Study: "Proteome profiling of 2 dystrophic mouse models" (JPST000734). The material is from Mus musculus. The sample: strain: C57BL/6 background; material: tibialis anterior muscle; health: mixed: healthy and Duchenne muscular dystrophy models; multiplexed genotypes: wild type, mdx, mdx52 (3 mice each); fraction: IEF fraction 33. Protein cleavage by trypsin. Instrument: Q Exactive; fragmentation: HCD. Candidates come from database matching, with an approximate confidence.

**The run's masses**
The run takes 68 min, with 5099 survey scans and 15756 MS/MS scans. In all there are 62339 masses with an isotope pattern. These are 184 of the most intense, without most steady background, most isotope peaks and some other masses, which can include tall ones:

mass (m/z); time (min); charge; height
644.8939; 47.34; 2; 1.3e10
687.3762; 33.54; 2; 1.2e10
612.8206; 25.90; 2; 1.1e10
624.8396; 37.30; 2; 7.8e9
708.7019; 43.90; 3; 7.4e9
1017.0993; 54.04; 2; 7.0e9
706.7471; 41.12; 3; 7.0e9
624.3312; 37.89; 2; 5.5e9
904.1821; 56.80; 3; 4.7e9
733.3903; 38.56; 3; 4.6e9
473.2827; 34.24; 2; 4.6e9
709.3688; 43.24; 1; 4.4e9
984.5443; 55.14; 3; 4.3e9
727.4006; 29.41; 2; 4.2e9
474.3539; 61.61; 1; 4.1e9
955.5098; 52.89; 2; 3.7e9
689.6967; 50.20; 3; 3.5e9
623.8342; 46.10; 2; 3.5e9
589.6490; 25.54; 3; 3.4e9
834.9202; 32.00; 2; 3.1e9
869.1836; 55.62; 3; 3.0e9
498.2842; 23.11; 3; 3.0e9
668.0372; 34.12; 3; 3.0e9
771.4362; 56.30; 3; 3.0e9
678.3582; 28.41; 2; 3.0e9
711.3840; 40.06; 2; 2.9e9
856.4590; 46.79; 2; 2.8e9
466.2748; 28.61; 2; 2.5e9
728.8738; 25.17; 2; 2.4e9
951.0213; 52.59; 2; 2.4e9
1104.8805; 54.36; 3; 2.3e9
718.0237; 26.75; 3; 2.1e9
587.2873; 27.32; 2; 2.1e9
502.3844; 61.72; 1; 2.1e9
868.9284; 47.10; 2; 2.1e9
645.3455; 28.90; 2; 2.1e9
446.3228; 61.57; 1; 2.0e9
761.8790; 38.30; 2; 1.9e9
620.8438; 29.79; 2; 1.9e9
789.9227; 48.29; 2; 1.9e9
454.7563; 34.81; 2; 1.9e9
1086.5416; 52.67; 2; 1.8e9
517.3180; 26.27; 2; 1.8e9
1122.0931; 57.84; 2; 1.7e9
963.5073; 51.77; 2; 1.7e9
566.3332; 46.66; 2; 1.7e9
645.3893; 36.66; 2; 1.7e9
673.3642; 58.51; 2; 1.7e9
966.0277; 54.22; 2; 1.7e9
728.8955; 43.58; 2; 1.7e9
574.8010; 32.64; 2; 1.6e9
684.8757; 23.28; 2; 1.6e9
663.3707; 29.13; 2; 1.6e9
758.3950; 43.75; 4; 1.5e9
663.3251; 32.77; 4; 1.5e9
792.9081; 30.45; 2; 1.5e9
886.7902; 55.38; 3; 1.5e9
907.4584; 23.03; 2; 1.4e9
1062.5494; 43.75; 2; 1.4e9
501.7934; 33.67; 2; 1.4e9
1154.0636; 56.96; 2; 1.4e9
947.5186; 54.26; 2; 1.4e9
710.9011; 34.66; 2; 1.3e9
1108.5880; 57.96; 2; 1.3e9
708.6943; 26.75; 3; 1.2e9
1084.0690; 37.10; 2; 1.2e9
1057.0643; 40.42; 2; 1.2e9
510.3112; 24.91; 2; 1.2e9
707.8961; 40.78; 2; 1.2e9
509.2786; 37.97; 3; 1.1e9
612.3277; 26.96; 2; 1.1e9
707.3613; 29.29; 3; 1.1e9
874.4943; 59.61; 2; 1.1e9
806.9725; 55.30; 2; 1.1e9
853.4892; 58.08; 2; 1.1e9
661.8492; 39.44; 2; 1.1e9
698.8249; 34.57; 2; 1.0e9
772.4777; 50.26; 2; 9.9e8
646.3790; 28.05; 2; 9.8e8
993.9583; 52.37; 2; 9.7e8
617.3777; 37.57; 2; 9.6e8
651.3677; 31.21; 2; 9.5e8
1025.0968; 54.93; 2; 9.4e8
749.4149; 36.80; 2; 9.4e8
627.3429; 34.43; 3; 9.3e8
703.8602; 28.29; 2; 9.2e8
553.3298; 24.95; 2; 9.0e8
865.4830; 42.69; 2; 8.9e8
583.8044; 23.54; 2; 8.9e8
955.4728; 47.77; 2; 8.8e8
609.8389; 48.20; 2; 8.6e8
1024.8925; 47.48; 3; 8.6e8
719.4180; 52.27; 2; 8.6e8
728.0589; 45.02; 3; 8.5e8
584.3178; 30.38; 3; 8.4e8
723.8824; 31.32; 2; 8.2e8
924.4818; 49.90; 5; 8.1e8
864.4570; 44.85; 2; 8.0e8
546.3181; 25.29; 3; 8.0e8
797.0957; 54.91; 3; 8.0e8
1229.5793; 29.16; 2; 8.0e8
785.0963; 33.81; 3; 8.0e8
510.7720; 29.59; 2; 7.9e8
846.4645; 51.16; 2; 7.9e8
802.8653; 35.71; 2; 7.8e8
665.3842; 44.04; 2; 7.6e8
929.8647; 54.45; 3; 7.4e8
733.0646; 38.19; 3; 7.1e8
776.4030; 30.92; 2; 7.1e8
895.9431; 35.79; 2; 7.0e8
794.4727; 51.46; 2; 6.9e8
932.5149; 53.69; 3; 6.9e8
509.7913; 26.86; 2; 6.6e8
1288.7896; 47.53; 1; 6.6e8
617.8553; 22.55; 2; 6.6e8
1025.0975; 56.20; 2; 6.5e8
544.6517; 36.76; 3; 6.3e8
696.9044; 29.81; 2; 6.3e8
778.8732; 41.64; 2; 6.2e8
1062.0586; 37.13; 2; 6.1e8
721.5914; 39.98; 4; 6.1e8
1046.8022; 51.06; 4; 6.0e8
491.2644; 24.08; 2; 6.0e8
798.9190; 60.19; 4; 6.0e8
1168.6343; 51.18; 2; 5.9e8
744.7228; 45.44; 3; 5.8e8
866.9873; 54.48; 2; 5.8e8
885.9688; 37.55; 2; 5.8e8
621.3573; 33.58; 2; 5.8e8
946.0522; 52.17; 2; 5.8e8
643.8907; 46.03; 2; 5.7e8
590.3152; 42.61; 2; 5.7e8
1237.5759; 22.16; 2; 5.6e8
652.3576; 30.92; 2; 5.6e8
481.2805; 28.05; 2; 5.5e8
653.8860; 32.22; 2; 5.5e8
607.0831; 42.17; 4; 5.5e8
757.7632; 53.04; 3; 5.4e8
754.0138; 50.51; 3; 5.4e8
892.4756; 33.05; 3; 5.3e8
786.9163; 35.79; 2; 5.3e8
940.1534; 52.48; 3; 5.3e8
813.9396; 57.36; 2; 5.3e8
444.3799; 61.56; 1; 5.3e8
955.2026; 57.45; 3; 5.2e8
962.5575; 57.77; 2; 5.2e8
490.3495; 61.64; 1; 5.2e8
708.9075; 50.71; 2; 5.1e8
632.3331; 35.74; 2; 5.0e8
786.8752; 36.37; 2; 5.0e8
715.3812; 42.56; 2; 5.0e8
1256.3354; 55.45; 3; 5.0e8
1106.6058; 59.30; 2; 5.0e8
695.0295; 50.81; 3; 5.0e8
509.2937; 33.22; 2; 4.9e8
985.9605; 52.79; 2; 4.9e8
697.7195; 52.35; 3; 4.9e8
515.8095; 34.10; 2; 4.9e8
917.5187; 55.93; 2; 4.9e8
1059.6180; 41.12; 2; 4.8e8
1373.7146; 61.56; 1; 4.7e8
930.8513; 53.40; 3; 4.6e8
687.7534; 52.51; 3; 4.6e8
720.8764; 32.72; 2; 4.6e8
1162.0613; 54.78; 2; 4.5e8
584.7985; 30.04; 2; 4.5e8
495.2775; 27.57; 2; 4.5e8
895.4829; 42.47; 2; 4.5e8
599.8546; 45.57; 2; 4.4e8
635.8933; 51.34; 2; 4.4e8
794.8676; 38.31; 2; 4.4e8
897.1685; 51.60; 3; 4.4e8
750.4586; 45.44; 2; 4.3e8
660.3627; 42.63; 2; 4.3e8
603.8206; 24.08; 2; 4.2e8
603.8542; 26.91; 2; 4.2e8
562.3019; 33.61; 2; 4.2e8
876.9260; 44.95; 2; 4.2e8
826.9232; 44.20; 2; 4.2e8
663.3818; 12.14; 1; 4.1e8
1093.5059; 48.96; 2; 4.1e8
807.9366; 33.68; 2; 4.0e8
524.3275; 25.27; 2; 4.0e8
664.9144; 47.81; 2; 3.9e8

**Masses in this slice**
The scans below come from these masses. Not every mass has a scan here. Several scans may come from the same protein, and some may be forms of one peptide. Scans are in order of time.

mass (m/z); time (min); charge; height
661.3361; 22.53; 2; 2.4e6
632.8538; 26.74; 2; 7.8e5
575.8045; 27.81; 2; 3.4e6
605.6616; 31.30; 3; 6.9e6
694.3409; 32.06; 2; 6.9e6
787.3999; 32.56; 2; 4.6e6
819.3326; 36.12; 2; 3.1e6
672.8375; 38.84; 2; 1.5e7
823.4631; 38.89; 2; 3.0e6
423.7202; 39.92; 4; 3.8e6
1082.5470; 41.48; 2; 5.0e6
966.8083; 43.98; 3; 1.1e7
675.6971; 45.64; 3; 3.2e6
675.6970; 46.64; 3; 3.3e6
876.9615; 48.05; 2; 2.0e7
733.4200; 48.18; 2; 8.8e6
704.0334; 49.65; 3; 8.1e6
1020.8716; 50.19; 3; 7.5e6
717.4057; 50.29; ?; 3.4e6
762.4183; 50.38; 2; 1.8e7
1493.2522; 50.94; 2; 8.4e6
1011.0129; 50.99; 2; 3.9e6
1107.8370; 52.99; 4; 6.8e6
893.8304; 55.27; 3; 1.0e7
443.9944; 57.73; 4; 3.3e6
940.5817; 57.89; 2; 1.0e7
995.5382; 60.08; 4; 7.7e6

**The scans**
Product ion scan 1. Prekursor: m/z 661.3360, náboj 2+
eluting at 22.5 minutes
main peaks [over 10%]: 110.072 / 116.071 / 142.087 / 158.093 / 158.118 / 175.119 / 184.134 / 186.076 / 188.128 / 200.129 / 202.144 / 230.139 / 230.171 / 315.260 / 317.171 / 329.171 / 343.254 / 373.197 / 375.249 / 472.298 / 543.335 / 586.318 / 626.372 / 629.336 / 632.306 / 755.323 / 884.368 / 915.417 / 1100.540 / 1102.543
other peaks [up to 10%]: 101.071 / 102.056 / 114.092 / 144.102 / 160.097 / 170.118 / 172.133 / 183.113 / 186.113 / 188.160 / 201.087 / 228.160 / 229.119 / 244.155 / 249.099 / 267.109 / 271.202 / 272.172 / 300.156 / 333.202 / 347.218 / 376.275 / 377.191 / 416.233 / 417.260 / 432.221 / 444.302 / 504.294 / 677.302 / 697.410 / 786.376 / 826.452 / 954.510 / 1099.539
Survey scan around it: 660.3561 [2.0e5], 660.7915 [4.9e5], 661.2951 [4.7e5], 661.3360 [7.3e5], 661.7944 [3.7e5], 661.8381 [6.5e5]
Explained peaks: {"101.071": "imm Q", "102.056": "imm E", "158.093": "y1-NH3", "175.119": "y1", "230.171": "intact tag", "315.260": "a1", "343.254": "b1", "432.221": "y3", "444.302": "a2", "472.298": "b2", "543.335": "b3", "626.372": "b4-CH4SO", "629.336": "p-CH4SO^2", "632.306": "y5", "697.410": "b5-CH4SO", "786.376": "y7-CH4SO", "826.452": "b6-CH4SO", "915.417": "y8-CH4SO", "954.510": "b7-CH4SO"}
Call: [TMT6plex]-IEAM[Oxidation]AEQER
P(correct): 0.99

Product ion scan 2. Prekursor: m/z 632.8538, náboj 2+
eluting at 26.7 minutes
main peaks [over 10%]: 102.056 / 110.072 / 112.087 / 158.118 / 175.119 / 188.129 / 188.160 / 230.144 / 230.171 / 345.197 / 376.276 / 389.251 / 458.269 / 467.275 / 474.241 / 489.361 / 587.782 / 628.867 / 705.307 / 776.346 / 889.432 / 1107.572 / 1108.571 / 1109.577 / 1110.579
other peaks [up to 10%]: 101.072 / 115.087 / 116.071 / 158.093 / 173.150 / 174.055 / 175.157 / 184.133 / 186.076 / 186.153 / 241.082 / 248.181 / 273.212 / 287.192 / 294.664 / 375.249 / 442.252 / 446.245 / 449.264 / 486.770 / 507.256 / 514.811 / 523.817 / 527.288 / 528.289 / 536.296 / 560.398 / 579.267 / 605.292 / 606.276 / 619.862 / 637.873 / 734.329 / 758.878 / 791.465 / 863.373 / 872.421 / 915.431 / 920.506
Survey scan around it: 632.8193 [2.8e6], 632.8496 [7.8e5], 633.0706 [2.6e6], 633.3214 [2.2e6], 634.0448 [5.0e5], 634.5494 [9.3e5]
Explained peaks: {"102.056": "imm E", "230.171": "intact tag", "345.197": "b1", "376.276": "y1", "446.245": "a2", "474.241": "b2", "489.361": "y2", "560.398": "y3", "606.276": "a3", "705.307": "b4", "776.346": "b5", "791.465": "y5", "889.432": "b6", "920.506": "y6"}
Call: [TMT6plex]-N[Deamidated]EC[Carbamidomethyl]AAIK[TMT6plex]
P(correct): 0.98

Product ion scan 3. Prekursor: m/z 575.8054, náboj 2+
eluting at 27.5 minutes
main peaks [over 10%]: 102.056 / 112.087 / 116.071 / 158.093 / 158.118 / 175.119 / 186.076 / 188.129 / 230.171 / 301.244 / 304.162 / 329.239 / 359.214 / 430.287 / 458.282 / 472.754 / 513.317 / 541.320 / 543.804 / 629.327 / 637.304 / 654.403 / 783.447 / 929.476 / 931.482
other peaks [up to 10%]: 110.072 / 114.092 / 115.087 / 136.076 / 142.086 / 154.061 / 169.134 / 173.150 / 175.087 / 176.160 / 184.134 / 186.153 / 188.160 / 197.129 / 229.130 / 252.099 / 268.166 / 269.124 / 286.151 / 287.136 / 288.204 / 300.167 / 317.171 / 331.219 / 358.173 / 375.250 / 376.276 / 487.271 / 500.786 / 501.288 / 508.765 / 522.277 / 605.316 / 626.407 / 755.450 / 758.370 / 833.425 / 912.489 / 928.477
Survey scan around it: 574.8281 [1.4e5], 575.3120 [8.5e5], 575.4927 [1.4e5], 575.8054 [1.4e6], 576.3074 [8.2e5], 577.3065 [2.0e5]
Explained peaks: {"102.056": "imm E", "112.087": "imm R-NH3", "158.093": "y1-NH3", "175.119": "y1", "230.171": "intact tag", "286.151": "y2-H2O", "287.136": "y2-NH3", "301.244": "a1", "304.162": "y2", "329.239": "b1", "430.287": "a2", "458.282": "b2", "541.320": "b3-CH4SO", "543.804": "p-CH4SO^2", "605.316": "b3", "629.327": "y5-CH4SO", "654.403": "b4-CH4SO", "758.370": "y6-CH4SO", "783.447": "b5-CH4SO", "912.489": "b6-CH4SO"}
Call: [TMT6plex]-VEM[Oxidation]LEER
P(correct): 0.98

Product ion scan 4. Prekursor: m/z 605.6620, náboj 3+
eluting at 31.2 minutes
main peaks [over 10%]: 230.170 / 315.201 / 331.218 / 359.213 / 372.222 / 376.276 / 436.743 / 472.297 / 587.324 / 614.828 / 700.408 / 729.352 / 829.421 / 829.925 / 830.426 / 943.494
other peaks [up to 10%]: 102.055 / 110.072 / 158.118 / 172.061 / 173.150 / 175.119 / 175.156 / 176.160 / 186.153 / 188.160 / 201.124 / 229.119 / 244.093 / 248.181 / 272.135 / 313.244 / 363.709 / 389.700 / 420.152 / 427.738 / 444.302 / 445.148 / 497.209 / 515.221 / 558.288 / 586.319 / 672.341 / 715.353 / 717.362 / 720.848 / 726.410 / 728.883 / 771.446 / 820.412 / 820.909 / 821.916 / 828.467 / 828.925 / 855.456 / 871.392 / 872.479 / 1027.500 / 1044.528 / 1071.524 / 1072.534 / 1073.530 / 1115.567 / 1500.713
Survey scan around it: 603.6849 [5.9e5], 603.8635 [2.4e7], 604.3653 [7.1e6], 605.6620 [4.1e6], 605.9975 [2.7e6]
Explained peaks: {"102.055": "imm E", "201.124": "internal-LD-CO", "229.119": "internal-LD", "230.170": "intact tag", "244.093": "internal-AGD", "315.201": "y3-NH3^2", "331.218": "a1", "359.213": "b1", "363.709": "y4-NH3^2", "372.222": "y4^2", "376.276": "y1", "427.738": "y5-H2O^2", "436.743": "y5^2", "444.302": "a2", "472.297": "b2", "497.209": "internal-ED[Dehydrated]NR", "558.288": "y8^2", "587.324": "b3", "614.828": "y9^2", "672.341": "y10^2", "700.408": "b4", "726.410": "y4-NH3", "728.883": "y11^2", "771.446": "b5", "828.467": "b6", "855.456": "y5-NH3", "872.479": "y5", "943.494": "b7", "1027.500": "y7-NH3", "1044.528": "y7", "1072.534": "b8", "1073.530": "b8 iso1", "1115.567": "y8"}
Call: [TMT6plex]-ELDIAGDED[Dehydrated]NRK[TMT6plex]
P(correct): 0.85

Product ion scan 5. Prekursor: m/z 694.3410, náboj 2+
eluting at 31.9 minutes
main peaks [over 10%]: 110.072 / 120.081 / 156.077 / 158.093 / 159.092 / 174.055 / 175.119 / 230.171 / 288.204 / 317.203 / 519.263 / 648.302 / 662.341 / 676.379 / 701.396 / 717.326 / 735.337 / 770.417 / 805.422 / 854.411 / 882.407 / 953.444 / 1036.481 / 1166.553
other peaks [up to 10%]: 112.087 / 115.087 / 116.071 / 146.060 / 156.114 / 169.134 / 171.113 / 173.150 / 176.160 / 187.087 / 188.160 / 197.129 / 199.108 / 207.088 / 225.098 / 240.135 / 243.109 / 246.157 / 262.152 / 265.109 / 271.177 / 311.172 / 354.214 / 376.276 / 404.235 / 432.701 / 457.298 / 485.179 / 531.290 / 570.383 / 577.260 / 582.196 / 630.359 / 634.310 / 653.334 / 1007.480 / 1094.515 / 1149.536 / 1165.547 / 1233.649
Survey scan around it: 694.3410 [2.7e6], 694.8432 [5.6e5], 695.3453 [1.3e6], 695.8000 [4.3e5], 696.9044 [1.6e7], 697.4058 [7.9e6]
Explained peaks: {"112.087": "imm R-NH3", "120.081": "imm F", "158.093": "y1-NH3", "175.119": "y1", "230.171": "intact tag", "271.177": "y2-NH3", "288.204": "y2", "317.203": "b1", "404.235": "b2", "519.263": "b3", "648.302": "b4", "662.341": "p-CH4SO^2", "676.379": "y6-CH4SO", "717.326": "b5-H2O", "735.337": "b5", "805.422": "y7-CH4SO", "854.411": "a6", "882.407": "b6", "953.444": "b7", "1007.480": "y9-CH4SO", "1036.481": "b8-CH4SO"}
Call: [TMT6plex]-SSDESFAM[Oxidation]IR
P(correct): 0.99

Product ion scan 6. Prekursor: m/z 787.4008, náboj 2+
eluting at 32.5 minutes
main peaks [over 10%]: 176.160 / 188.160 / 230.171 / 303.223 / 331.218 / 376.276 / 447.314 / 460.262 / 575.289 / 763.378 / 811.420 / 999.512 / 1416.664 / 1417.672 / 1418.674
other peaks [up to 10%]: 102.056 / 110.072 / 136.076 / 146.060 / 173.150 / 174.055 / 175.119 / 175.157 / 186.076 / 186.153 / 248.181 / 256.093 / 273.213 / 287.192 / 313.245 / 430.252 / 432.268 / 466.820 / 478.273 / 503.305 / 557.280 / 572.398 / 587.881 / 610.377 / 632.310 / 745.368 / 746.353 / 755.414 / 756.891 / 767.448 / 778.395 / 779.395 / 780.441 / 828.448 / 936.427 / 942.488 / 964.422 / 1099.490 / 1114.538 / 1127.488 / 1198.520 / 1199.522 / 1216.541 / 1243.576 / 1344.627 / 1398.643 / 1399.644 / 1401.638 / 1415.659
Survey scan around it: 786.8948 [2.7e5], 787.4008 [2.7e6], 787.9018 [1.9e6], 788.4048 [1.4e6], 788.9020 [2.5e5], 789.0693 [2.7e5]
Explained peaks: {"102.056": "imm E", "136.076": "imm Y", "230.171": "intact tag", "303.223": "a1", "331.218": "b1", "376.276": "y1", "432.268": "a2", "447.314": "y2", "460.262": "b2", "557.280": "b3-H2O", "575.289": "b3", "610.377": "y3", "632.310": "b4", "746.353": "b5", "778.395": "p-H2O^2", "811.420": "y4-NH3", "828.448": "y4", "936.427": "a6", "942.488": "y5", "964.422": "b6", "999.512": "y6", "1099.490": "a7", "1114.538": "y7", "1127.488": "b7", "1198.520": "b8", "1199.522": "b8 iso1", "1243.576": "y8"}
Call: [TMT6plex]-TEDGNW[Dioxidation]YAK[TMT6plex]
P(correct): 0.90

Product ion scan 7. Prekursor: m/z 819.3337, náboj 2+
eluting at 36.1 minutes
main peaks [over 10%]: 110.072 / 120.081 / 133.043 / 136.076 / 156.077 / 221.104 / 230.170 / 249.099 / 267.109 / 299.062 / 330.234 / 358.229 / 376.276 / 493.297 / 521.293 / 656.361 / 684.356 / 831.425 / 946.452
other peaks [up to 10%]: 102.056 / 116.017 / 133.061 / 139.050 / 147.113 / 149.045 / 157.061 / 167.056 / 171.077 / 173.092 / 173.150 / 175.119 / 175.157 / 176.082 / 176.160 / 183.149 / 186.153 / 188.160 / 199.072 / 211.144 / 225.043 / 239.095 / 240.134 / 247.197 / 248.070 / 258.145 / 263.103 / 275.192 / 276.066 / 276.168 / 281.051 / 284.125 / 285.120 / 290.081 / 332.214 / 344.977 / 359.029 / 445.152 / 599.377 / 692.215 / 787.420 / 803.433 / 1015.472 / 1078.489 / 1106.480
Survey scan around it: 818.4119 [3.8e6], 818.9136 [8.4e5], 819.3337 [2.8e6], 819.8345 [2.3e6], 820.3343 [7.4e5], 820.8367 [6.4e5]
Explained peaks: {"102.056": "imm E", "110.072": "imm H", "120.081": "imm F", "133.043": "imm C(cam)", "136.076": "imm Y", "156.077": "y1", "230.170": "intact tag", "248.070": "internal-C[Carbamidomethyl]S", "263.103": "internal-FD", "267.109": "y2-H2O", "276.066": "internal-DC[Carbamidomethyl]", "285.120": "y2", "290.081": "internal-C[Carbamidomethyl]E", "330.234": "a1", "358.229": "b1", "445.152": "y3", "493.297": "a2", "521.293": "b2", "656.361": "a3", "684.356": "b3", "692.215": "y5", "803.433": "a4", "831.425": "b4", "946.452": "b5", "1078.489": "a6", "1106.480": "b6"}
Call: [TMT6plex]-QYYFDC[Carbamidomethyl]SC[Carbamidomethyl]EH
P(correct): 0.99

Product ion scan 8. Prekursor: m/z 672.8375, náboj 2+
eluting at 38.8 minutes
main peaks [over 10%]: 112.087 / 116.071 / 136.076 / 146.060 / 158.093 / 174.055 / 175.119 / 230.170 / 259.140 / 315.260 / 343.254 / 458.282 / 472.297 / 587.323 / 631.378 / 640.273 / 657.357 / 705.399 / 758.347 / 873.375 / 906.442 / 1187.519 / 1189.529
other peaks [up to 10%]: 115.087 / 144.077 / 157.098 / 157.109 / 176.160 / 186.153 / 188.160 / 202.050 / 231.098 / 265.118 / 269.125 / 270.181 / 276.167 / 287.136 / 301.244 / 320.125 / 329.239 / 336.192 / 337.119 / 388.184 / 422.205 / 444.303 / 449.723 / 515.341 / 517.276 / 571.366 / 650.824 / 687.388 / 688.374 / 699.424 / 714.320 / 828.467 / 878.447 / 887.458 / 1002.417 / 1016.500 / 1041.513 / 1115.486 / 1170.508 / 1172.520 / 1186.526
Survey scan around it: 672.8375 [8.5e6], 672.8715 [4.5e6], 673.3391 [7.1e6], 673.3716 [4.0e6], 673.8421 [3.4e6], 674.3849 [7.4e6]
Explained peaks: {"112.087": "imm R-NH3", "136.076": "imm Y", "157.109": "y1-H2O", "158.093": "y1-NH3", "175.119": "y1", "230.170": "intact tag", "259.140": "y2-NH3", "265.118": "internal-YT", "276.167": "y2", "315.260": "a1", "320.125": "internal-TW[Dioxidation]", "343.254": "b1", "422.205": "y3-NH3", "444.303": "a2", "472.297": "b2", "587.323": "b3", "640.273": "y4-NH3", "688.374": "b4", "758.347": "y5", "873.375": "y6", "878.447": "a5", "906.442": "b5", "1002.417": "y7"}
Call: [TMT6plex]-LEDTW[Dioxidation]YTR
P(correct): 0.90

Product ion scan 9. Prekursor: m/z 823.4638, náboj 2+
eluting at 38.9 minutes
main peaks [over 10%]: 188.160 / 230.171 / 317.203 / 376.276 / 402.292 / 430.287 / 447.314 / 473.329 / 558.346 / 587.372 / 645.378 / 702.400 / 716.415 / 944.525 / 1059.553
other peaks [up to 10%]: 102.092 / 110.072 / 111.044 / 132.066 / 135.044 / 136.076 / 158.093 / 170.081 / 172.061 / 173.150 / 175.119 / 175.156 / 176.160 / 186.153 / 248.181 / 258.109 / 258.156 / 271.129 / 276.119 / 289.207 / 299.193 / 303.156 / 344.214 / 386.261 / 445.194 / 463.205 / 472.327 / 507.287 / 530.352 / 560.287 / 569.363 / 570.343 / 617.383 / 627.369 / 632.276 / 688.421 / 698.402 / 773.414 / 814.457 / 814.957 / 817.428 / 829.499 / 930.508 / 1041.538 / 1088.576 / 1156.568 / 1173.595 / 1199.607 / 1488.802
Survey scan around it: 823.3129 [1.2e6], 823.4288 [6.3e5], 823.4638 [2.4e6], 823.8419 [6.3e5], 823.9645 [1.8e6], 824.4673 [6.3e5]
Explained peaks: {"230.171": "intact tag", "289.207": "a1", "317.203": "b1", "376.276": "y1", "402.292": "a2", "430.287": "b2", "473.329": "y2", "530.352": "a3", "558.346": "b3", "569.363": "y3-H2O", "570.343": "y3-NH3", "587.372": "y3", "617.383": "a4", "627.369": "b4-H2O", "645.378": "b4", "688.421": "a5", "698.402": "b5-H2O", "702.400": "y4", "716.415": "b5", "814.457": "p-H2O^2", "814.957": "p-NH3^2", "817.428": "y5", "829.499": "b6", "930.508": "y6", "944.525": "b7", "1041.538": "b8-H2O", "1059.553": "b8", "1088.576": "y8", "1156.568": "b9-NH3", "1173.595": "b9", "1199.607": "y9-NH3"}
Call: [TMT6plex]-SLQSALDDNPK[TMT6plex]
P(correct): 0.99

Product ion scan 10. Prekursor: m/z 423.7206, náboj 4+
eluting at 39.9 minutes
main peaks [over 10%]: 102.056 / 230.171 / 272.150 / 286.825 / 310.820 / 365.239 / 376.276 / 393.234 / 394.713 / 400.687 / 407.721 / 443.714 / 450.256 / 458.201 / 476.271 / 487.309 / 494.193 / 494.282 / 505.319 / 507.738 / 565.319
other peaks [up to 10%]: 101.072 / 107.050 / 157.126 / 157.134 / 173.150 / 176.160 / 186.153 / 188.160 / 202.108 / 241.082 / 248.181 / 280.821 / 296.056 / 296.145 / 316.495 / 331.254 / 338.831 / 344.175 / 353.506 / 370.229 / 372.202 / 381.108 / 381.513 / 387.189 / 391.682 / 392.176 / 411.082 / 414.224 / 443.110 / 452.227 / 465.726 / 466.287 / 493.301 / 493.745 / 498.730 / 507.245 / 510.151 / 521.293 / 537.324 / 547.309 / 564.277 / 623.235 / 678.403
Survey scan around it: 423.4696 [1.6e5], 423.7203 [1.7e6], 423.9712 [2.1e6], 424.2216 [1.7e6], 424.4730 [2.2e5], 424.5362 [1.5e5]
Explained peaks: {"101.072": "imm Q", "102.056": "imm E", "230.171": "intact tag", "365.239": "a1", "376.276": "y1", "381.108": "internal-VD[Cation:Ca]Q", "393.234": "b1", "411.082": "internal-D[Cation:Ca]QE", "458.201": "y5^2", "466.287": "a2", "476.271": "b2-H2O", "487.309": "y2-H2O", "494.193": "internal-LVD[Cation:Ca]Q", "494.282": "b2", "498.730": "y6-H2O^2", "505.319": "y2", "507.738": "y6^2", "510.151": "internal-VD[Cation:Ca]QE", "537.324": "a3", "547.309": "b3-H2O", "564.277": "y7^2", "565.319": "b3", "678.403": "b4"}
Call: [TMT6plex]-YTALVDQEEK[TMT6plex] and a calcium ion in place of two protons (+37.947 Da), position not fixed by the fragments
P(correct): 0.90

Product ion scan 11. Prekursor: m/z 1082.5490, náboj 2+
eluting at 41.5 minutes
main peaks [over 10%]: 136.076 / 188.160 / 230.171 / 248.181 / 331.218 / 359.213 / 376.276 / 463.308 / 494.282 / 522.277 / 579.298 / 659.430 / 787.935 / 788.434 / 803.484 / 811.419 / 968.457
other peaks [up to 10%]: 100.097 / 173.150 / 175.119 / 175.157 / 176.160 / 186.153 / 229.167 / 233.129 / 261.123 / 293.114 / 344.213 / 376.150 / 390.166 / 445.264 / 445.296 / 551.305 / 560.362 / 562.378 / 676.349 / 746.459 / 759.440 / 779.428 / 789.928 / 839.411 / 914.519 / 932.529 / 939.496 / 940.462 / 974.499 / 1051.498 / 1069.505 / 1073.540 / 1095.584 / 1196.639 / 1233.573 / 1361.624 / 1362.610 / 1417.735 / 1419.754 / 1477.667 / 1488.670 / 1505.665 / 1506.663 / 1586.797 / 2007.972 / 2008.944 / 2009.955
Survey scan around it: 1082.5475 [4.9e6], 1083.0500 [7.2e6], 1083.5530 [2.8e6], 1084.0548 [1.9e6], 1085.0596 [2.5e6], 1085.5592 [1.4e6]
Explained peaks: {"136.076": "imm Y", "230.171": "intact tag", "233.129": "internal-PY-CO", "261.123": "internal-PY", "293.114": "internal-YE", "331.218": "a1", "359.213": "b1", "376.276": "y1", "390.166": "internal-PYE", "445.296": "y2-H2O", "463.308": "y2", "494.282": "a2", "522.277": "b2", "551.305": "a3", "562.378": "y3", "579.298": "b3", "659.430": "y4", "676.349": "b4", "746.459": "y5", "803.484": "y6", "811.419": "a5", "839.411": "b5", "914.519": "y7-H2O", "932.529": "y7", "940.462": "a6", "968.457": "b6", "1051.498": "b7-H2O", "1069.505": "b7", "1073.540": "p-H2O^2", "1095.584": "y8", "1196.639": "y9", "1361.624": "b9", "1477.667": "a11", "1505.665": "b11"}
Call: [TMT6plex]-EYGPYETYEGSPVSK[TMT6plex]
P(correct): 0.99

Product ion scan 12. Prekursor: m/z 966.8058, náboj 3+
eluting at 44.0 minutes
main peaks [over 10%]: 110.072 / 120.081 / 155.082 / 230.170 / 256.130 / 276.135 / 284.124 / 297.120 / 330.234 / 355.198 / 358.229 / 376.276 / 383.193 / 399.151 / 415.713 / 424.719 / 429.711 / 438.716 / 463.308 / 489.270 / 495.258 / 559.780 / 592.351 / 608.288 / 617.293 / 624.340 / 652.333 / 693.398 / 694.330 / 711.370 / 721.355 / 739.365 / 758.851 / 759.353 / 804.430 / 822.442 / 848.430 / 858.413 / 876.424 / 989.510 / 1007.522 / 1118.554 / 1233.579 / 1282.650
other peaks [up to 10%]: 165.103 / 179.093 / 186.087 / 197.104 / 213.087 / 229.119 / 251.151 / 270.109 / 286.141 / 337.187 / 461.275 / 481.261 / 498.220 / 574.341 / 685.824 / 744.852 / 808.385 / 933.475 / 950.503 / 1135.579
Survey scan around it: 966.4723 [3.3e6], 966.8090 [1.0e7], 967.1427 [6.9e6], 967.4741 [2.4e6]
Explained peaks: {"110.072": "imm H", "120.081": "imm F", "155.082": "internal-PG", "186.087": "internal-QG", "213.087": "internal-DP", "229.119": "internal-EV", "230.170": "intact tag", "251.151": "internal-HI", "270.109": "internal-DPG", "276.135": "internal-FQ", "284.124": "internal-PGE", "286.141": "internal-GEV", "330.234": "a1", "358.229": "b1", "376.276": "y1", "383.193": "internal-PGEV", "399.151": "internal-EDPG", "429.711": "b5-H2O^2", "438.716": "b5^2", "461.275": "a2", "463.308": "y2", "489.270": "b2", "495.258": "b6^2", "559.780": "b7^2", "574.341": "y3-H2O", "592.351": "y3", "608.288": "b8-H2O^2", "617.293": "b8^2", "624.340": "a3", "652.333": "b3", "693.398": "y4", "694.330": "b10^2", "711.370": "a4", "721.355": "b4-H2O", "739.365": "b4", "758.851": "b11^2", "759.353": "b11^2 iso1", "804.430": "y5-H2O", "808.385": "b12^2", "822.442": "y5", "848.430": "a5", "858.413": "b5-H2O", "876.424": "b5", "933.475": "y6-NH3", "950.503": "y6", "989.510": "b6", "1007.522": "y7", "1118.554": "b7", "1135.579": "y8", "1233.579": "b8", "1282.650": "y9"}
Call: [TMT6plex]-QMYSHIEDPGEVFQGQETESK[TMT6plex] via the M+1 peak
P(correct): 0.99

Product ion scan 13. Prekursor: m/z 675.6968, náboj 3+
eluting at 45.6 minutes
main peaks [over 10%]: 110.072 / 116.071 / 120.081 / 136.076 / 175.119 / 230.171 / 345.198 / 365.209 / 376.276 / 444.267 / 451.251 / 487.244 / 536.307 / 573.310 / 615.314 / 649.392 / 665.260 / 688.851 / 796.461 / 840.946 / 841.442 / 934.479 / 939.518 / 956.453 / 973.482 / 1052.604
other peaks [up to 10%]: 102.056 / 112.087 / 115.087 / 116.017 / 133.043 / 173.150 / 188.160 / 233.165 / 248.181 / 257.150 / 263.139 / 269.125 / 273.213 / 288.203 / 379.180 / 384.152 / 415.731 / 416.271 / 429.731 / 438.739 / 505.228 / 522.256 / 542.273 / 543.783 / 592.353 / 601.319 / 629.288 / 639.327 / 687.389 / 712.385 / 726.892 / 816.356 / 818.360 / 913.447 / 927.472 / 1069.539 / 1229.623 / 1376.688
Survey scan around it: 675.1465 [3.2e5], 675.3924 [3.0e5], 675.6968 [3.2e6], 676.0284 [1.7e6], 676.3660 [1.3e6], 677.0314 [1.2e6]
Explained peaks: {"102.056": "imm E", "112.087": "imm R-NH3", "120.081": "imm F", "133.043": "imm C(cam)", "230.171": "intact tag", "257.150": "internal-IE[Methyl]", "345.198": "b1", "365.209": "b4^2", "376.276": "y1", "416.271": "a2", "429.731": "b5^2", "444.267": "b2", "487.244": "b6^2", "536.307": "y2", "543.783": "b7^2", "573.310": "b3", "615.314": "b8^2", "649.392": "y3", "688.851": "b9^2", "712.385": "b4-NH3", "726.892": "y9^2", "796.461": "y4", "840.946": "y11^2", "841.442": "y11^2 iso1", "939.518": "y5", "956.453": "b6-NH3", "973.482": "b6", "1052.604": "y6", "1069.539": "b7-NH3", "1229.623": "b8", "1376.688": "b9"}
Call: [TMT6plex]-DVEREDIE[Methyl]FIC[Carbamidomethyl]K[TMT6plex]
P(correct): 0.90

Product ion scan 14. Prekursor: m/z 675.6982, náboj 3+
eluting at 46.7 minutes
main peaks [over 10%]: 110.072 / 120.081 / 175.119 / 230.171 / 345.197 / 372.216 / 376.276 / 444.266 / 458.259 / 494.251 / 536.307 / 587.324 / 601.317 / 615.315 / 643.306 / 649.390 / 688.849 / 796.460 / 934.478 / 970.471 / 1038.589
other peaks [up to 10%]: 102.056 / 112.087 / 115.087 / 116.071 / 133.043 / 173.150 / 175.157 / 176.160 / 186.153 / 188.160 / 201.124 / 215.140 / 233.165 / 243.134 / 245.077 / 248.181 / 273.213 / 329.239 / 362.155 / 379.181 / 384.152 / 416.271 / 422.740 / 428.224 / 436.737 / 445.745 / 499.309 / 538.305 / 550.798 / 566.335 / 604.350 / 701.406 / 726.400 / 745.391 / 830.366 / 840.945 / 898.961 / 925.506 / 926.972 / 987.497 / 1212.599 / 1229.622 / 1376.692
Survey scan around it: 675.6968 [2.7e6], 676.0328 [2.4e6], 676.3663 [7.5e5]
Same precursor as scan 13. A modification may sit on another residue here, which would move the fragments between the two sites. The peaks in common include scan 13's b8^2, b9, b9^2, y1, y2, y3, y4 and y11^2.
Explained peaks: {"102.056": "imm E", "112.087": "imm R-NH3", "120.081": "imm F", "133.043": "imm C(cam)", "215.140": "internal-VE[Methyl]-CO", "230.171": "intact tag", "243.134": "internal-VE[Methyl]", "245.077": "internal-ED", "345.197": "b1", "372.216": "b4^2", "376.276": "y1", "416.271": "a2", "428.224": "b5-NH3^2", "436.737": "b5^2", "444.266": "b2", "494.251": "b6^2", "536.307": "y2", "550.798": "b7^2", "587.324": "b3", "615.315": "b8^2", "649.390": "y3", "688.849": "b9^2", "726.400": "b4-NH3", "745.391": "b10^2", "796.460": "y4", "840.945": "y11^2", "925.506": "y5", "970.471": "b6-NH3", "987.497": "b6", "1038.589": "y6", "1212.599": "b8-NH3", "1229.622": "b8", "1376.692": "b9"}
Call: [TMT6plex]-DVE[Methyl]REDIEFIC[Carbamidomethyl]K[TMT6plex]
P(correct): 0.90

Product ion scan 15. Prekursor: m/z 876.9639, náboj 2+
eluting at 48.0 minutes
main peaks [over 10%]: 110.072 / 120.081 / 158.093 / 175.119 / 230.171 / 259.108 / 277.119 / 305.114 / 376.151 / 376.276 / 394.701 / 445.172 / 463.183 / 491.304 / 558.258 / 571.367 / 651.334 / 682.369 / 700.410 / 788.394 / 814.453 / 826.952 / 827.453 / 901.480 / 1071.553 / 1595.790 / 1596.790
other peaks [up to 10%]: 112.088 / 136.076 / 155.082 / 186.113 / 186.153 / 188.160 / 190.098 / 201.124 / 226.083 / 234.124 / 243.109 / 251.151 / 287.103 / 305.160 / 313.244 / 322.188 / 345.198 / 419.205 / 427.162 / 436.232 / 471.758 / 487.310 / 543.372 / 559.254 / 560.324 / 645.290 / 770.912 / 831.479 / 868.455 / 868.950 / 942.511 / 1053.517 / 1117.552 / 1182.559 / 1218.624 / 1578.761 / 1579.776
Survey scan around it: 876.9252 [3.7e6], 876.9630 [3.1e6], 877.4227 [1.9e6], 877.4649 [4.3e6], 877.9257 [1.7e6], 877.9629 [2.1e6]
Explained peaks: {"112.088": "imm R-NH3", "120.081": "imm F", "158.093": "y1-NH3", "175.119": "y1", "230.171": "intact tag", "305.160": "y2-NH3", "322.188": "y2", "419.205": "y3-NH3", "436.232": "y3", "471.758": "b5^2", "543.372": "a2", "571.367": "b2", "682.369": "y5", "700.410": "b3", "814.453": "b4", "868.455": "p-NH3^2", "868.950": "p-NH3^2 iso1", "942.511": "b5", "1053.517": "y8", "1071.553": "b6", "1182.559": "y9", "1218.624": "b7"}
Call: [TMT6plex]-LK[Succinyl]ENQEFVNFR
P(correct): 0.90

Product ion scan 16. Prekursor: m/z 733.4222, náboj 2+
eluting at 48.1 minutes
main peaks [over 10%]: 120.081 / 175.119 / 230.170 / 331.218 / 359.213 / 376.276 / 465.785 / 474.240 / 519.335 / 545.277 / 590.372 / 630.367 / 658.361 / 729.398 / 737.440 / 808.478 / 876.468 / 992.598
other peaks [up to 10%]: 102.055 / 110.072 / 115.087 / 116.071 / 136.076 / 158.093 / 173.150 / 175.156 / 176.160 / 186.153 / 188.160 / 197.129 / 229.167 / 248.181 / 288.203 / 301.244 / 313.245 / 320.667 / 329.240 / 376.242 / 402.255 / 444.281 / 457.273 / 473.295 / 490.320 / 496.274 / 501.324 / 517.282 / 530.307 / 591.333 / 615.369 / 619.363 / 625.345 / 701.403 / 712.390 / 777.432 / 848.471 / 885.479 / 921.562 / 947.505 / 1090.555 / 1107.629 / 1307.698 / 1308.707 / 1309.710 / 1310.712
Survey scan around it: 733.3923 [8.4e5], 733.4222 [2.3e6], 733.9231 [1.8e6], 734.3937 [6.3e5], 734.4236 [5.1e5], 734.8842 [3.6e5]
Explained peaks: {"102.055": "imm E", "120.081": "imm F", "230.170": "intact tag", "331.218": "a1", "359.213": "b1", "376.276": "y1", "474.240": "b2", "501.324": "y2-H2O", "517.282": "a3", "519.335": "y2", "545.277": "b3", "590.372": "y3", "630.367": "a4", "658.361": "b4", "701.403": "a5", "729.398": "b5", "737.440": "y4", "808.478": "y5", "848.471": "a6", "876.468": "b6", "921.562": "y6", "947.505": "b7", "992.598": "y7", "1090.555": "b8", "1107.629": "y8"}
Call: [TMT6plex]-EDAIAFAE[Methyl]K[TMT6plex]
P(correct): 0.90

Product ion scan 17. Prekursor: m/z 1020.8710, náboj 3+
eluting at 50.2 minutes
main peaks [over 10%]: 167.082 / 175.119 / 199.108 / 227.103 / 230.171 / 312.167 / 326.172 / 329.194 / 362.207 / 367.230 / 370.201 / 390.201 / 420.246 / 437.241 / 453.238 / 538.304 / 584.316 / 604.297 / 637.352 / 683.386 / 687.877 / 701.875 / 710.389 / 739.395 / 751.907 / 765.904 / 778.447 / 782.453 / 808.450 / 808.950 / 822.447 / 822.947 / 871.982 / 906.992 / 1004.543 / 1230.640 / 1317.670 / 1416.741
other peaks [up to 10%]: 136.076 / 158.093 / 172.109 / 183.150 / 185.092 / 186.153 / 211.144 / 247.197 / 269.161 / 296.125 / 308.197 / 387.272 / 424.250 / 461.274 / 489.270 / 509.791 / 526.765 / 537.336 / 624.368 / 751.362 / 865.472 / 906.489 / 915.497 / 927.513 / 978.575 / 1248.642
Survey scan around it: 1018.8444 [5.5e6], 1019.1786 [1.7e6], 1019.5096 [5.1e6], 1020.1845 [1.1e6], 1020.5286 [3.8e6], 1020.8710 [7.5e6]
Explained peaks: {"136.076": "imm Y", "158.093": "y1-NH3", "167.082": "internal-SP-H2O", "175.119": "y1", "185.092": "internal-SP", "199.108": "internal-PT", "227.103": "internal-PE", "230.171": "intact tag", "326.172": "internal-PEV", "362.207": "a1", "387.272": "y3", "390.201": "b1", "461.274": "a2", "489.270": "b2", "509.791": "b5^2", "538.304": "b6^2", "604.297": "b3", "637.352": "b8^2", "701.875": "b9^2", "765.904": "b10^2", "778.447": "y6", "822.447": "b11^2", "822.947": "b11^2 iso1", "871.982": "b12^2", "906.489": "b13-H2O^2", "906.992": "b13-NH3^2", "915.497": "b13^2", "1004.543": "y8", "1230.640": "y10", "1317.670": "y11", "1416.741": "y12"}
Call: [TMT6plex]-C[Carbamidomethyl]VDGK[TMT6plex]GPTEQLVSPEPEVYEIVR via the M+1 peak
P(correct): 0.90

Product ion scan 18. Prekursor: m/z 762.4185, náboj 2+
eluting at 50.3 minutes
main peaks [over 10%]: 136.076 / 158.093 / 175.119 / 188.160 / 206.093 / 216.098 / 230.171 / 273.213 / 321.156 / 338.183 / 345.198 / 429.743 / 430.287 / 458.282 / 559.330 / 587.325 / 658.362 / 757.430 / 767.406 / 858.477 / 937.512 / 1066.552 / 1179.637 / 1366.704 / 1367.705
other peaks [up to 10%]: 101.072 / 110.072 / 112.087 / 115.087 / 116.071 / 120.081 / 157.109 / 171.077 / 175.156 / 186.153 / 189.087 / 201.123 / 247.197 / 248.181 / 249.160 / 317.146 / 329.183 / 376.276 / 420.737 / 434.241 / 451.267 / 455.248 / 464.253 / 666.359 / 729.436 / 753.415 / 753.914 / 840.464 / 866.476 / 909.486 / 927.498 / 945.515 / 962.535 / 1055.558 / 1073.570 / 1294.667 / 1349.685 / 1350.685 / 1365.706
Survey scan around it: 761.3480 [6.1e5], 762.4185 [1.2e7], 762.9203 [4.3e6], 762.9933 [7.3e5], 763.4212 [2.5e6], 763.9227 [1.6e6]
Explained peaks: {"101.072": "imm Q", "112.087": "imm R-NH3", "136.076": "imm Y", "157.109": "y1-H2O", "158.093": "y1-NH3", "171.077": "internal-TS-H2O", "175.119": "y1", "189.087": "internal-TS", "201.123": "internal-VT", "216.098": "internal-SQ", "230.171": "intact tag", "317.146": "internal-TSQ", "321.156": "y2-NH3", "329.183": "internal-SQL", "338.183": "y2", "345.198": "b1", "430.287": "a2", "434.241": "y3-NH3", "451.267": "y3", "458.282": "b2", "559.330": "a3", "587.325": "b3", "658.362": "b4", "666.359": "y5", "729.436": "a5", "753.415": "p-H2O^2", "753.914": "p-H2O^2 iso1", "757.430": "b5", "767.406": "y6", "840.464": "b6-H2O", "858.477": "b6", "866.476": "y7", "927.498": "b7-H2O", "937.512": "y8", "945.515": "b7", "1055.558": "b8-H2O", "1066.552": "y9", "1073.570": "b8", "1179.637": "y10"}
Call: [TMT6plex]-DLEAVTSQLYR
P(correct): 0.99

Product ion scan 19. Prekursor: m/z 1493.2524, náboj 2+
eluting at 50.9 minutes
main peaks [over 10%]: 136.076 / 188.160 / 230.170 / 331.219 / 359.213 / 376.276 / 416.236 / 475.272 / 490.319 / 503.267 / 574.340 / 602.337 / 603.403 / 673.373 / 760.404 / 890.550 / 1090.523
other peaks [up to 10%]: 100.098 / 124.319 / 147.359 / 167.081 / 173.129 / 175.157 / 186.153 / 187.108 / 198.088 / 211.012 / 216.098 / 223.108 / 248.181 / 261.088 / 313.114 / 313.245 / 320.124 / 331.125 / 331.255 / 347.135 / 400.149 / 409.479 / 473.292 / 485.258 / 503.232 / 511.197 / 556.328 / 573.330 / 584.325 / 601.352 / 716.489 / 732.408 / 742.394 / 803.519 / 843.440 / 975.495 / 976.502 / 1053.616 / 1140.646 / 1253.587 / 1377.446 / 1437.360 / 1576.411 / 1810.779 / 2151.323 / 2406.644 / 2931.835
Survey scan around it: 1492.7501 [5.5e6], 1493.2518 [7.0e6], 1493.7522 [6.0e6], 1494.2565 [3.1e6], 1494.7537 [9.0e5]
Explained peaks: {"136.076": "imm Y", "187.108": "internal-SV", "198.088": "internal-TN-H2O", "216.098": "internal-TN", "230.170": "intact tag", "313.114": "internal-TND-H2O", "331.125": "internal-TND", "331.219": "a1", "359.213": "b1", "376.276": "y1", "416.236": "b2", "473.292": "y2-NH3", "475.272": "a3", "485.258": "b3-H2O", "490.319": "y2", "503.267": "b3", "574.340": "a4", "584.325": "b4-H2O", "602.337": "b4", "603.403": "y3", "673.373": "b5", "716.489": "y4", "732.408": "a6", "742.394": "b6-H2O", "760.404": "b6", "803.519": "y5", "843.440": "b7-H2O", "890.550": "y6", "975.495": "b8", "976.502": "b8 iso1", "1053.616": "y7", "1090.523": "b9", "1140.646": "y8", "1253.587": "b10"}
Call: [TMT6plex]-EGSVASTNDYVSQNYSYSSILNK[TMT6plex] via the M+1 peak
P(correct): 0.98

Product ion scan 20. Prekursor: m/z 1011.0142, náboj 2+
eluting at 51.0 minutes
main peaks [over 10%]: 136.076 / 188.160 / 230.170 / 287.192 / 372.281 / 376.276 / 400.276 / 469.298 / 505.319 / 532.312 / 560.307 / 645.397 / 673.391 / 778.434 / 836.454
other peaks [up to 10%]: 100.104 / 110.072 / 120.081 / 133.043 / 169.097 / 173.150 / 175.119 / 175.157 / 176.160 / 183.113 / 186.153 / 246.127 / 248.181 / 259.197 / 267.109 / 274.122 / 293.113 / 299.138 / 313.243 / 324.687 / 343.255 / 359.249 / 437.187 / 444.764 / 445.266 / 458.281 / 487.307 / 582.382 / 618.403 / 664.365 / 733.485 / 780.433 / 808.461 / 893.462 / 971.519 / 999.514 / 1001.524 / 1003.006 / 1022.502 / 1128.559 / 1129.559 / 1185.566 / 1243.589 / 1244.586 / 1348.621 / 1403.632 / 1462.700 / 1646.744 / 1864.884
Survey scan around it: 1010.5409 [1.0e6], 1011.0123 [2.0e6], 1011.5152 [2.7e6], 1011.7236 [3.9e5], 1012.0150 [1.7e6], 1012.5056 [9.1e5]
Explained peaks: {"133.043": "imm C(cam)", "136.076": "imm Y", "230.170": "intact tag", "246.127": "internal-LC[Carbamidomethyl]-CO", "259.197": "a1", "274.122": "internal-LC[Carbamidomethyl]", "287.192": "b1", "293.113": "internal-YE", "359.249": "y1-NH3", "372.281": "a2", "376.276": "y1", "400.276": "b2", "437.187": "internal-C[Carbamidomethyl]LY", "487.307": "y2-H2O", "505.319": "y2", "532.312": "a3", "560.307": "b3", "618.403": "y3", "645.397": "a4", "673.391": "b4", "778.434": "y4", "808.461": "a5", "836.454": "b5", "893.462": "y5", "971.519": "a6", "999.514": "b6", "1022.502": "y6", "1128.559": "b7", "1185.566": "y7", "1243.589": "b8", "1244.586": "b8 iso1", "1348.621": "y8"}
Call: [TMT6plex]-GLC[Carbamidomethyl]LYYEDC[Carbamidomethyl]IEK[TMT6plex]
P(correct): 0.99

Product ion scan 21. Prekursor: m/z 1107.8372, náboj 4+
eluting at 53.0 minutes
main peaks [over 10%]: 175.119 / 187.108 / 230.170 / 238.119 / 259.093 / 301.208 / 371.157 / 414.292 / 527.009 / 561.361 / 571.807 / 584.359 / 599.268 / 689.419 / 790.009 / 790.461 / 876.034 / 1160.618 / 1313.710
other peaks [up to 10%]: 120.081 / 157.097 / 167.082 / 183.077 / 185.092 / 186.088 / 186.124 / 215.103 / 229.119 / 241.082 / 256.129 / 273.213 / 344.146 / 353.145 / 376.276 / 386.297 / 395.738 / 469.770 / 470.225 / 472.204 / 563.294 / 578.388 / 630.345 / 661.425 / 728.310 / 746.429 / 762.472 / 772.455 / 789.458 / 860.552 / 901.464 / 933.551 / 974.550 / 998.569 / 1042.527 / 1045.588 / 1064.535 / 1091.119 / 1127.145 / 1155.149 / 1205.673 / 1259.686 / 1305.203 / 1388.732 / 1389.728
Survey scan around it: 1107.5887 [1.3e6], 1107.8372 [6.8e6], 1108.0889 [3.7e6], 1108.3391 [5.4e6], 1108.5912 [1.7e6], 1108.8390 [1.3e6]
Explained peaks: {"120.081": "imm F", "157.097": "internal-PS-CO", "167.082": "internal-PS-H2O", "175.119": "y1", "185.092": "internal-PS", "186.088": "internal-AN", "187.108": "internal-VS", "215.103": "internal-DV", "229.119": "internal-VE", "230.170": "intact tag", "238.119": "internal-PSA-H2O", "241.082": "internal-EE-H2O", "256.129": "internal-PSA", "259.093": "internal-EE", "273.213": "a1", "301.208": "b1", "344.146": "internal-DVE", "371.157": "internal-PSAD", "386.297": "a2", "414.292": "b2", "470.225": "internal-PSADV", "527.009": "y9^3", "561.361": "b3", "584.359": "y11^3", "599.268": "internal-PSADVE", "661.425": "a4", "689.419": "b4", "762.472": "a5", "772.455": "b5-H2O", "790.009": "y9^2", "790.461": "b5", "860.552": "y5", "876.034": "y11^2", "933.551": "y12^2", "974.550": "b7", "1045.588": "b8", "1091.119": "y15^2", "1155.149": "y17^2", "1160.618": "b9", "1205.673": "y18^2", "1259.686": "b10", "1305.203": "y20-NH3^2", "1313.710": "y20^2", "1388.732": "b11", "1389.728": "b11 iso1"}
Call: [TMT6plex]-ALFQTPSADVEEANVSETGASVEN[Deamidated]GDK[TMT6plex]TFISQLK[TMT6plex]R via the M+1 peak
P(correct): 0.90

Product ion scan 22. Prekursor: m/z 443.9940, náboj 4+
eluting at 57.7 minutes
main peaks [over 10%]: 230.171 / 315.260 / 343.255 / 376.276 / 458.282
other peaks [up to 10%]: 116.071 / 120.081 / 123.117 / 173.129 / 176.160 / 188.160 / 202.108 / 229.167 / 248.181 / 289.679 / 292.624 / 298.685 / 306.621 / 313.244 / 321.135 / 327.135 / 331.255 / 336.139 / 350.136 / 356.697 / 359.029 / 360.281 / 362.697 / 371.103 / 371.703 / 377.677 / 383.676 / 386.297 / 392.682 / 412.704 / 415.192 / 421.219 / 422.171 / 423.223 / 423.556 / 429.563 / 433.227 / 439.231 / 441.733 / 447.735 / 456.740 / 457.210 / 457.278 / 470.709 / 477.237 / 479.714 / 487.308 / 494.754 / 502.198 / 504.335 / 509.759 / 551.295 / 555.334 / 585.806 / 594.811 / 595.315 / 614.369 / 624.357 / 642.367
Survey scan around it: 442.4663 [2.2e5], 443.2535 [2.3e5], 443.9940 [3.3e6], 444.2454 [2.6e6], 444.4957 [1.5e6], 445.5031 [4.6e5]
Explained peaks: {"120.081": "imm F", "230.171": "intact tag", "315.260": "a1", "343.255": "b1", "376.276": "y1", "458.282": "b2", "487.308": "y2-NH3", "504.335": "y2", "509.759": "y6^2", "555.334": "b3", "614.369": "a4", "624.357": "b4-H2O", "642.367": "b4"}
Call: [TMT6plex]-LDPSIFESLQK[TMT6plex], carrying a calcium ion in place of two protons (+37.947 Da) at an undetermined site
P(correct): 0.90

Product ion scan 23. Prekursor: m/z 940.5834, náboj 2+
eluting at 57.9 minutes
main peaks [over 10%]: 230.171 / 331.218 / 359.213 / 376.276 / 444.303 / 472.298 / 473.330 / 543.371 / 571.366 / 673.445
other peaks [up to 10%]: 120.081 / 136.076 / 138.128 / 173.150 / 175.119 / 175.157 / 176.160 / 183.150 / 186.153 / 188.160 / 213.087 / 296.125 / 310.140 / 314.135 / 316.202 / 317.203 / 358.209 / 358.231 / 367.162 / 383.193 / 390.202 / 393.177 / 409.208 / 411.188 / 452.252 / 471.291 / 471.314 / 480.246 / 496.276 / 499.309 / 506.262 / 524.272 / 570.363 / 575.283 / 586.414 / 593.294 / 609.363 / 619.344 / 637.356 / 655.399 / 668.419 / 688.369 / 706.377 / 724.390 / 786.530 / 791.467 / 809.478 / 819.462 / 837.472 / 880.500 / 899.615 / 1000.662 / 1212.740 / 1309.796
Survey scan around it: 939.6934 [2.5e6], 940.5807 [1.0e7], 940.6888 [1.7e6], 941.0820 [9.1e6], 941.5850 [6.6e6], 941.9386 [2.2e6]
Explained peaks: {"213.087": "internal-PD", "230.171": "intact tag", "296.125": "internal-PDT-H2O", "310.140": "internal-PPD", "314.135": "internal-PDT", "331.218": "a1", "359.213": "b1", "376.276": "y1", "409.208": "internal-VPPD", "411.188": "internal-PPDT", "444.303": "a2", "472.298": "b2", "473.330": "y2", "524.272": "internal-PPDTL", "543.371": "a3", "571.366": "b3", "586.414": "y3", "637.356": "internal-PPDTLL", "655.399": "y10^2", "668.419": "b4", "673.445": "y4", "786.530": "y5", "880.500": "b6", "899.615": "y6", "1000.662": "y7", "1212.740": "y9", "1309.796": "y10"}
Call: [TMT6plex]-ELVPPDTLLSLPK[TMT6plex]
P(correct): 0.99

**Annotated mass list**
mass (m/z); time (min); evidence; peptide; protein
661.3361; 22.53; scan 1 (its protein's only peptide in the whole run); [TMT6plex]-IEAM[Oxidation]AEQER; Nup133 (rests on one peptide)
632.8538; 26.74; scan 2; [TMT6plex]-N[Deamidated]EC[Carbamidomethyl]AAIK[TMT6plex]; Smyd1
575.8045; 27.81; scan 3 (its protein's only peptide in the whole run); [TMT6plex]-VEM[Oxidation]LEER; Nos1 (rests on one peptide)
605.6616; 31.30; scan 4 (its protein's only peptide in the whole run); [TMT6plex]-ELDIAGDED[Dehydrated]NRK[TMT6plex]; Sh3bgr (rests on one peptide)
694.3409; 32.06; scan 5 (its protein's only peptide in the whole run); [TMT6plex]-SSDESFAM[Oxidation]IR; Oxct1 (rests on one peptide)
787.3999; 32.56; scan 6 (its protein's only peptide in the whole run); [TMT6plex]-TEDGNW[Dioxidation]YAK[TMT6plex]; Slfn5 (rests on one peptide)
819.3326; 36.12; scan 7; [TMT6plex]-QYYFDC[Carbamidomethyl]SC[Carbamidomethyl]EH; Smyd1
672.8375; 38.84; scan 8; [TMT6plex]-LEDTW[Dioxidation]YTR; Ano10
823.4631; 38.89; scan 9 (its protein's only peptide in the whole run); [TMT6plex]-SLQSALDDNPK[TMT6plex]; Vrk3 (rests on one peptide)
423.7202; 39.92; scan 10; [TMT6plex]-YTALVDQEEK[TMT6plex] + a calcium ion in place of two protons (+37.947 Da) (site open); Atp5pd
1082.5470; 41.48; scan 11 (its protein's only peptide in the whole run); [TMT6plex]-EYGPYETYEGSPVSK[TMT6plex]; Rrm1 (rests on one peptide)
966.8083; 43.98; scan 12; [TMT6plex]-QMYSHIEDPGEVFQGQETESK[TMT6plex] via the M+1 peak; Ttn
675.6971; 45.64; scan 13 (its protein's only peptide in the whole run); [TMT6plex]-DVEREDIE[Methyl]FIC[Carbamidomethyl]K[TMT6plex]; Cct4 (rests on one peptide)
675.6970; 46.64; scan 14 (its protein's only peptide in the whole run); [TMT6plex]-DVE[Methyl]REDIEFIC[Carbamidomethyl]K[TMT6plex]; Cct4 (rests on one peptide)
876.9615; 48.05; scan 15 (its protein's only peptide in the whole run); [TMT6plex]-LK[Succinyl]ENQEFVNFR; Nipsnap2 (rests on one peptide)
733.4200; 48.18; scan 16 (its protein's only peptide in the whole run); [TMT6plex]-EDAIAFAE[Methyl]K[TMT6plex]; Ndufs4 (rests on one peptide)
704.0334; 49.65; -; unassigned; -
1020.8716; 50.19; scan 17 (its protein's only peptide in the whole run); [TMT6plex]-C[Carbamidomethyl]VDGK[TMT6plex]GPTEQLVSPEPEVYEIVR via the M+1 peak; Ppm1b (rests on one peptide)
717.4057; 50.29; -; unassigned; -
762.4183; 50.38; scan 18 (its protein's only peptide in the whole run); [TMT6plex]-DLEAVTSQLYR; Ccdc167 (rests on one peptide)
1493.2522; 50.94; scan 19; [TMT6plex]-EGSVASTNDYVSQNYSYSSILNK[TMT6plex] via the M+1 peak; Usp47
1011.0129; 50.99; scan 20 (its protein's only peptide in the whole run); [TMT6plex]-GLC[Carbamidomethyl]LYYEDC[Carbamidomethyl]IEK[TMT6plex]; Dnajc7 (rests on one peptide)
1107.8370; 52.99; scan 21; [TMT6plex]-ALFQTPSADVEEANVSETGASVEN[Deamidated]GDK[TMT6plex]TFISQLK[TMT6plex]R via the M+1 peak; Ttn
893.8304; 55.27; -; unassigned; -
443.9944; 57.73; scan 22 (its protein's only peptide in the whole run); [TMT6plex]-LDPSIFESLQK[TMT6plex] and a calcium ion in place of two protons (+37.947 Da), position not fixed by the fragments; Ruvbl1 (rests on one peptide)
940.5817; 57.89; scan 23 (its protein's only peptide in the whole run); [TMT6plex]-ELVPPDTLLSLPK[TMT6plex]; Arhgef1 (rests on one peptide)
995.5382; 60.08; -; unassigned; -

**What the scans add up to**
- Scans 2 and 7: 2 peptides of Histone-lysine N-methyltransferase Smyd1 (Smyd1, P97443). These scans cover residues 88-94 and 269-278 of its 490 residues.
- Scans 12 and 21: 2 peptides of Isoform 3 of Titin (Ttn, A2ASS6-3). These scans cover residues 4570-4590 and 4635-4669 of its 5508 residues.